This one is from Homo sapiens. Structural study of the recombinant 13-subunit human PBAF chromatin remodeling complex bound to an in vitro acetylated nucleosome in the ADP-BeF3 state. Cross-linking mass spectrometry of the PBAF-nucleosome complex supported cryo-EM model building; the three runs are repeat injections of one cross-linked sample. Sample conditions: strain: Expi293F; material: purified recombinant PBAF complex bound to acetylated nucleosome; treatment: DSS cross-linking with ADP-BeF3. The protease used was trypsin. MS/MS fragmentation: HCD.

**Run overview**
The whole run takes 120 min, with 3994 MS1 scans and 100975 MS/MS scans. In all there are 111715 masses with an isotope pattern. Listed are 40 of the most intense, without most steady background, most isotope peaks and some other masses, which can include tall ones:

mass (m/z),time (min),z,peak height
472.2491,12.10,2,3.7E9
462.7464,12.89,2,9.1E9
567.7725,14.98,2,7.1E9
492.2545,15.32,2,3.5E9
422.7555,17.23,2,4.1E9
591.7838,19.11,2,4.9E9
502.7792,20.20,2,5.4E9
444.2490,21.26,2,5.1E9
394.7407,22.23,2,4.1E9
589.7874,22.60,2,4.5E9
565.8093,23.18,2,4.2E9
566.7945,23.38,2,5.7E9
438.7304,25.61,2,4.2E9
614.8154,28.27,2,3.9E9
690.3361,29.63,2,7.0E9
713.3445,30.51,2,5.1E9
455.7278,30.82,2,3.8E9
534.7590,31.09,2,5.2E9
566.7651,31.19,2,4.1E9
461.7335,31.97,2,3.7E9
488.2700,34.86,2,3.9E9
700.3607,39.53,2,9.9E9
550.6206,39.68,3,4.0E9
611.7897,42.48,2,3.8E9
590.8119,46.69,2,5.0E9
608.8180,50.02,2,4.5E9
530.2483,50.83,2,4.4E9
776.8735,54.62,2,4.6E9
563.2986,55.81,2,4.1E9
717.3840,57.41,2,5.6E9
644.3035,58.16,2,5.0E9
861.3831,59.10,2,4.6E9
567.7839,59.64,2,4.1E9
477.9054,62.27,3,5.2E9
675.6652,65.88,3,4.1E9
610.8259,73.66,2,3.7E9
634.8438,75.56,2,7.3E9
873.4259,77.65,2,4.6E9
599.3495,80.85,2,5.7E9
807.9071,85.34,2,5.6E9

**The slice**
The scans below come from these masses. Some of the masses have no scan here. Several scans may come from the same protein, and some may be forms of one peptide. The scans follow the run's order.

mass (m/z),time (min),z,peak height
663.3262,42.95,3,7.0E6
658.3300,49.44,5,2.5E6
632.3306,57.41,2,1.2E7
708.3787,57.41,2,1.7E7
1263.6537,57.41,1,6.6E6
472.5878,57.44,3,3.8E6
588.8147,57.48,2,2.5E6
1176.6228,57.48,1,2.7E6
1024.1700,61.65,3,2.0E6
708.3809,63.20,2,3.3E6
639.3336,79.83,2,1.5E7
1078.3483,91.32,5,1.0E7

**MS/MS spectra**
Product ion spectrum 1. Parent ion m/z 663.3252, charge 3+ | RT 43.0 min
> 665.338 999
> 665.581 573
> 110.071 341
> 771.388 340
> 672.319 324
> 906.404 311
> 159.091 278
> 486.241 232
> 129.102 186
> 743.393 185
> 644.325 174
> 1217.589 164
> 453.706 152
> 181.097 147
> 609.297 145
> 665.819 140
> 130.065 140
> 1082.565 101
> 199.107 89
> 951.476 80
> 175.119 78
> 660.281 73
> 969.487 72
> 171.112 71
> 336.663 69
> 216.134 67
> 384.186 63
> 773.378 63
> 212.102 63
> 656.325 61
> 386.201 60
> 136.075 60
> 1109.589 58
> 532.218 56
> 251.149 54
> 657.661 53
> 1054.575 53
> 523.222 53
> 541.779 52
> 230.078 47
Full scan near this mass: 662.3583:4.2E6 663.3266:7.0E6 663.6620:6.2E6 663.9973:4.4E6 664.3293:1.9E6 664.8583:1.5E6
Matched peaks: 110.07 -> H immonium, 159.09 -> W immonium, 171.11 -> int. PT-CO, 181.10 -> int. PT-H2O, 199.11 -> int. PT, 212.10 -> int. PN, 251.15 -> int. HL, 336.66 -> b5++, 384.19 -> y3, 386.20 -> b6++, 453.71 -> y8++, 486.24 -> b4, 523.22 -> int. PNSSH, 609.30 -> y11++, 644.33 -> a5, 660.28 -> int. PNSSHH, 672.32 -> b5, 743.39 -> a6, 771.39 -> b6, 906.40 -> y8, 951.48 -> b8-H2O, 969.49 -> b8, 1054.58 -> a9, 1082.57 -> b9, 1217.59 -> y11
Call: RNSQWVPTLPNSSHHLD
Est. probability: 90%
Protein: SWI/SNF-related matrix-associated actin-dependent regulator of chromatin subfamily B member 1 (SMARCB1, Q12824)

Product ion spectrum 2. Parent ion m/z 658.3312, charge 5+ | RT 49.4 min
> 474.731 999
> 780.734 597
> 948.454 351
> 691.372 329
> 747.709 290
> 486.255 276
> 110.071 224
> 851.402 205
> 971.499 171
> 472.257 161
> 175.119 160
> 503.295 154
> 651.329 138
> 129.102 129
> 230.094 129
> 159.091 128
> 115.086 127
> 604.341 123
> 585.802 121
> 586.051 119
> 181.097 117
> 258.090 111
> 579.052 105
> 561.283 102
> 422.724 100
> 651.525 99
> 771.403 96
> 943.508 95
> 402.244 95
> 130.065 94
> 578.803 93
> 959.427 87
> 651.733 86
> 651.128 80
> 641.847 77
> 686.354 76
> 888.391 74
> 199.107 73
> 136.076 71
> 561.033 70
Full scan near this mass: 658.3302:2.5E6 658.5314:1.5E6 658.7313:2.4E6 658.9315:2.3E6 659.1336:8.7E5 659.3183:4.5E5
Matched peaks: 110.07 -> H immonium, 159.09 -> W immonium, 175.12 -> y1, 181.10 -> int. PT-H2O, 199.11 -> int. PT, 230.09 -> int. PC(+57.02)-CO, 258.09 -> int. PC(+57.02), 402.24 -> y3, 474.73 -> y8++, 486.26 -> b8++, 503.30 -> y4, 604.34 -> y5, 641.85 -> b11++, 686.35 -> b6, 691.37 -> y6, 747.71 -> b20+++, 780.73 -> b21+++, 851.40 -> y7, 943.51 -> a8, 948.45 -> y8, 971.50 -> b8
Call: AKRN(+0.98)SQWVPTLPNSSHHLDAVPC(+57.02)STTINR
Est. probability: 70%
Also possible: AKRNSQ(+0.98)WVPTLPNSSHHLDAVPC(+57.02)STTINR 15%
These differ only in where the modification sits.
Protein: SWI/SNF-related matrix-associated actin-dependent regulator of chromatin subfamily B member 1 (SMARCB1, Q12824)

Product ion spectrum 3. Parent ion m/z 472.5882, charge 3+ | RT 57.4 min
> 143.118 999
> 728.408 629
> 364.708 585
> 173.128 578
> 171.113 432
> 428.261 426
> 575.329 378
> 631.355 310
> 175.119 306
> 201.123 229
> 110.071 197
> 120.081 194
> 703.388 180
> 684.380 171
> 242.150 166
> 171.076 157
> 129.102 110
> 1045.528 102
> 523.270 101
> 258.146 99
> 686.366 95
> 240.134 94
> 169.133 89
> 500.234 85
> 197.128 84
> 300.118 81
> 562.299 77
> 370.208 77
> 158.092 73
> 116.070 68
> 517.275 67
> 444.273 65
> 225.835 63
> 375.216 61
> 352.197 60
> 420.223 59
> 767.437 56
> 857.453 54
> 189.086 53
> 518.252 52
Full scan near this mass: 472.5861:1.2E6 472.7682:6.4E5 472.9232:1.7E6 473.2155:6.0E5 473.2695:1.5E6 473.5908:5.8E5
Matched peaks: 143.12 -> a2, 158.09 -> y1-NH3, 171.08 -> int. ST-H2O, 171.11 -> b2, 173.13 -> int. SI-CO, 175.12 -> y1, 189.09 -> int. ST, 201.12 -> int. SI, 240.13 -> b3-H2O, 258.15 -> b3, 364.71 -> y6++, 420.22 -> y7-H2O++, 517.28 -> y4-NH3, 523.27 -> y9++, 631.36 -> y5, 728.41 -> y6, 857.45 -> y7, 1045.53 -> y9
Call: AVSISTEPPT(-18.01)YLR
Est. probability: 85%
Protein: SWI/SNF-related matrix-associated actin-dependent regulator of chromatin subfamily B member 1 (SMARCB1, Q12824)

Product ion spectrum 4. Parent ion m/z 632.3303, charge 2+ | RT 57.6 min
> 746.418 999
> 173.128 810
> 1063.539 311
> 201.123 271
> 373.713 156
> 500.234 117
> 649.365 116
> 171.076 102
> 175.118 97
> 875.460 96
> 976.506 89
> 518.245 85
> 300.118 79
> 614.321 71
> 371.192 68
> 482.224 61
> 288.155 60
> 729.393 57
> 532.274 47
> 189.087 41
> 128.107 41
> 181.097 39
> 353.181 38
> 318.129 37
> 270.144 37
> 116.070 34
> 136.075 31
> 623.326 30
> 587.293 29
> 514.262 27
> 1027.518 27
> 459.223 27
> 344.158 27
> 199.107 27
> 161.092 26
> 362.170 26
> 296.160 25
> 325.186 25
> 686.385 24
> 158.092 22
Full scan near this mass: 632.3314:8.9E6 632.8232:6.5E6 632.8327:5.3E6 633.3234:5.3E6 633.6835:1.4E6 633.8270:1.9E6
Matched peaks: 136.08 -> Y immonium, 158.09 -> y1-NH3, 161.09 -> int. ST-CO, 171.08 -> int. ST-H2O, 173.13 -> a2, 175.12 -> y1, 181.10 -> int. PT-H2O, 189.09 -> int. ST, 199.11 -> int. PT, 201.12 -> b2, 270.14 -> b3-H2O, 288.16 -> b3, 296.16 -> int. PPT, 300.12 -> int. STE-H2O, 318.13 -> int. STE, 325.19 -> y5++, 344.16 -> int. PTY-H2O, 362.17 -> int. PTY, 371.19 -> b4-H2O, 373.71 -> y6++, 459.22 -> int. PPTY, 500.23 -> b5-H2O, 518.25 -> b5, 532.27 -> y9++, 623.33 -> prec-H2O++, 649.37 -> y5, 729.39 -> y6-NH3, 746.42 -> y6, 875.46 -> y7, 976.51 -> y8, 1063.54 -> y9
Call: SISTEPPTYLR
Est. probability: 99%
Protein: SWI/SNF-related matrix-associated actin-dependent regulator of chromatin subfamily B member 1 (SMARCB1, Q12824)

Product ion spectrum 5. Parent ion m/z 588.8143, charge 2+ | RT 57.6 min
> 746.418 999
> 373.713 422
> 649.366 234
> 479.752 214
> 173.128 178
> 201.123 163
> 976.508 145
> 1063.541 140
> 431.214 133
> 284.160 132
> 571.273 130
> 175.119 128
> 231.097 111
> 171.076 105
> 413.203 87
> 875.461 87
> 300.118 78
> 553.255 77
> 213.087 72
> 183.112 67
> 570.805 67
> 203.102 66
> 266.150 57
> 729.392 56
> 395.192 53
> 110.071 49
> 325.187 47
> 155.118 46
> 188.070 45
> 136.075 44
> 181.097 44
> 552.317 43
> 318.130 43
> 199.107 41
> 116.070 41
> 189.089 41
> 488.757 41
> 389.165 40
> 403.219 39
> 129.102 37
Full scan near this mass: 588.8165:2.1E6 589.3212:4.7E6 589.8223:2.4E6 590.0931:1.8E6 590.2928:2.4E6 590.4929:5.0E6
Against scan 4, the neutral mass is about 87.03 Da lighter. Shared peaks include scan 4's y1, y5, y5++, y6, y6++, y7, y8 and y9. Shifted by that mass, divided by the ion's charge: that scan's b3 to 201.12 (b2 here), b5 to 431.21 (b4 here), y9++ to 488.76 (y8++ here).
Matched peaks: 136.08 -> Y immonium, 171.08 -> int. ST-H2O, 173.13 -> a2, 175.12 -> y1, 181.10 -> int. PT-H2O, 183.11 -> b2-H2O, 189.09 -> int. ST, 199.11 -> int. PT, 201.12 -> b2, 203.10 -> int. TE-CO, 213.09 -> int. TE-H2O, 231.10 -> int. TE, 284.16 -> b3-H2O, 300.12 -> int. STE-H2O, 318.13 -> int. STE, 325.19 -> y5++, 373.71 -> y6++, 403.22 -> a4, 413.20 -> b4-H2O, 431.21 -> b4, 479.75 -> y8-H2O++, 488.76 -> y8++, 552.32 -> y4, 649.37 -> y5, 729.39 -> y6-NH3, 746.42 -> y6, 875.46 -> y7, 976.51 -> y8, 1063.54 -> y9
Call: ISTEPPTYLR
Est. probability: 99%
Protein: SWI/SNF-related matrix-associated actin-dependent regulator of chromatin subfamily B member 1 (SMARCB1, Q12824)

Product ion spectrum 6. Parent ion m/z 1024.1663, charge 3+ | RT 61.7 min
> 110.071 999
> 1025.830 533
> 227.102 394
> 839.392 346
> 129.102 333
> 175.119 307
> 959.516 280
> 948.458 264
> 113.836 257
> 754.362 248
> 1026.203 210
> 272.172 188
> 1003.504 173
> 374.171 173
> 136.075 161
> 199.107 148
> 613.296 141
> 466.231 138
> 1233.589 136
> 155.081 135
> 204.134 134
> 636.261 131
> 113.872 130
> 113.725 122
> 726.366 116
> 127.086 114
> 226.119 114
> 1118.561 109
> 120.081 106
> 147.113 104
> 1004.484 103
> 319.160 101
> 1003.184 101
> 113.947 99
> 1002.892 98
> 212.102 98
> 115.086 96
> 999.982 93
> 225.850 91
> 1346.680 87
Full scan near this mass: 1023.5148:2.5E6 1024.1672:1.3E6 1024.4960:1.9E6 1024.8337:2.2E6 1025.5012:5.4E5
Matched peaks: 110.07 -> H immonium, 175.12 -> y1, 726.37 -> a6, 754.36 -> b6, 948.46 -> y8, 1118.56 -> y10, 1233.59 -> y11, 1346.68 -> y12
Call: RN(-17.03)SQWVPTLPNSSHHLDAVPC(+57.02)STTINR
Est. probability: 25%
Also possible: RNSQ(-17.03)WVPTLPNSSHHLDAVPC(+57.02)STTINR 10%
These differ only in where the modification sits.
Protein: SWI/SNF-related matrix-associated actin-dependent regulator of chromatin subfamily B member 1 (SMARCB1, Q12824), if the peptide is right

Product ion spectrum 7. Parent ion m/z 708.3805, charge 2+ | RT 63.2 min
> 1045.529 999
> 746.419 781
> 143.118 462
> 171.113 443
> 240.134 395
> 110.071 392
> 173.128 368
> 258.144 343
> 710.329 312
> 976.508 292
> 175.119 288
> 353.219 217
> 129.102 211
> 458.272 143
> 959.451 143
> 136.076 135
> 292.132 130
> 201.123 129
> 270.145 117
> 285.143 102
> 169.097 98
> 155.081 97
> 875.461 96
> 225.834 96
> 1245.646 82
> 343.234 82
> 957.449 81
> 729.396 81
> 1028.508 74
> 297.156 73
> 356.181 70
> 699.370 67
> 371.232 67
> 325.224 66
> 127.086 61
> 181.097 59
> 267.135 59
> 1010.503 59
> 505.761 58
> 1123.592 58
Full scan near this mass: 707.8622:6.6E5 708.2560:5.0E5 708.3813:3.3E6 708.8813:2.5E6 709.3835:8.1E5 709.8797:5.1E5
Same neutral mass as scan 3, at another charge, but 6 min later. A modification may sit on another residue here, which would move the fragments between the two sites. Shared peaks include that scan's b2, b3, y1 and y9.
Matched peaks: 136.08 -> Y immonium, 143.12 -> a2, 171.11 -> b2, 173.13 -> int. SI-CO, 175.12 -> y1, 201.12 -> int. SI, 240.13 -> b3-H2O, 258.14 -> b3, 270.15 -> int. SIS(-18.01), 343.23 -> a4, 353.22 -> b4-H2O, 371.23 -> b4, 699.37 -> prec-H2O++, 729.40 -> y6-NH3, 746.42 -> y6, 875.46 -> y7, 976.51 -> y8, 1028.51 -> y9-NH3, 1045.53 -> y9, 1245.65 -> y11
Call: AVSIS(-18.01)TEPPTYLR
Est. probability: 90%
Protein: SWI/SNF-related matrix-associated actin-dependent regulator of chromatin subfamily B member 1 (SMARCB1, Q12824)

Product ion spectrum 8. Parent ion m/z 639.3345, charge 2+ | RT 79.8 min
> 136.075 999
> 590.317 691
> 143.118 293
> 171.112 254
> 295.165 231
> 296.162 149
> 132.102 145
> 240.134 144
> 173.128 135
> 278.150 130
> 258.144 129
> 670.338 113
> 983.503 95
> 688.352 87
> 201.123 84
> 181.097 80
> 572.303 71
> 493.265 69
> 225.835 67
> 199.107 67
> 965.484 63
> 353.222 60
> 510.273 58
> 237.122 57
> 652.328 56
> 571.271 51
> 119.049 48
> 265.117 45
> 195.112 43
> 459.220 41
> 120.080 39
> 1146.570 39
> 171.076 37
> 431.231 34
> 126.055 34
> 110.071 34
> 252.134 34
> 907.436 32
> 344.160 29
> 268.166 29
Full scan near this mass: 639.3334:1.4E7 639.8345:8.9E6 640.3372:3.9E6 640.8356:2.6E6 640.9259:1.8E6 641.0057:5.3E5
Compared with scan 3, the neutral mass is about 138.09 Da lighter. The peaks in common include that scan's b2 and b3. Shifted by that mass: that scan's y5 to 493.27 (y4 here), y6 to 590.32 (y5 here), y9 to 907.44 (y8 here).
Matched peaks: 132.10 -> y1, 136.08 -> Y immonium, 143.12 -> a2, 171.11 -> b2, 173.13 -> int. SI-CO, 181.10 -> int. PT-H2O, 195.11 -> int. PP, 199.11 -> int. PT, 201.12 -> int. SI, 237.12 -> int. TY-CO, 240.13 -> b3-H2O, 258.14 -> b3, 265.12 -> int. TY, 278.15 -> int. PPT-H2O, 295.17 -> y2, 296.16 -> int. PPT, 353.22 -> b4-H2O, 459.22 -> int. PPTY, 493.27 -> y4, 572.30 -> y5-H2O, 590.32 -> y5, 670.34 -> b7-H2O, 688.35 -> b7, 907.44 -> y8, 965.48 -> b10-H2O, 983.50 -> b10, 1146.57 -> b11
Call: AVSISTEPPTYL
Est. probability: 99%
Protein: SWI/SNF-related matrix-associated actin-dependent regulator of chromatin subfamily B member 1 (SMARCB1, Q12824)

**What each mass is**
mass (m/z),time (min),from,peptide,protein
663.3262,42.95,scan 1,RNSQWVPTLPNSSHHLD,SMARCB1
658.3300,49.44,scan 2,AKRN(+0.98)SQWVPTLPNSSHHLDAVPC(+57.02)STTINR (site uncertain),SMARCB1
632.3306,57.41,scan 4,SISTEPPTYLR,SMARCB1
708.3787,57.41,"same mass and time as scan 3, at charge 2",AVSISTEPPT(-18.01)YLR,SMARCB1
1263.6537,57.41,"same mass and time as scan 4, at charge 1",SISTEPPTYLR,SMARCB1
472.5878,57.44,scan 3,AVSISTEPPT(-18.01)YLR,SMARCB1
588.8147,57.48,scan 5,ISTEPPTYLR,SMARCB1
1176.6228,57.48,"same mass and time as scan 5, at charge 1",ISTEPPTYLR,SMARCB1
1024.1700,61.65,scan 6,RN(-17.03)SQWVPTLPNSSHHLDAVPC(+57.02)STTINR (only a guess),"SMARCB1, if the peptide is right"
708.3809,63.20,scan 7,AVSIS(-18.01)TEPPTYLR,SMARCB1
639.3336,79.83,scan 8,AVSISTEPPTYL,SMARCB1
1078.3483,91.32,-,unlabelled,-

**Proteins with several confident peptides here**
- Scans 1, 2, 3, 4, 5, 7 and 8: 6 peptides of SWI/SNF-related matrix-associated actin-dependent regulator of chromatin subfamily B member 1 (SMARCB1, Q12824). These scans cover residues 109-121 and 125-153 of its 385 residues. Scan 6 may belong here too.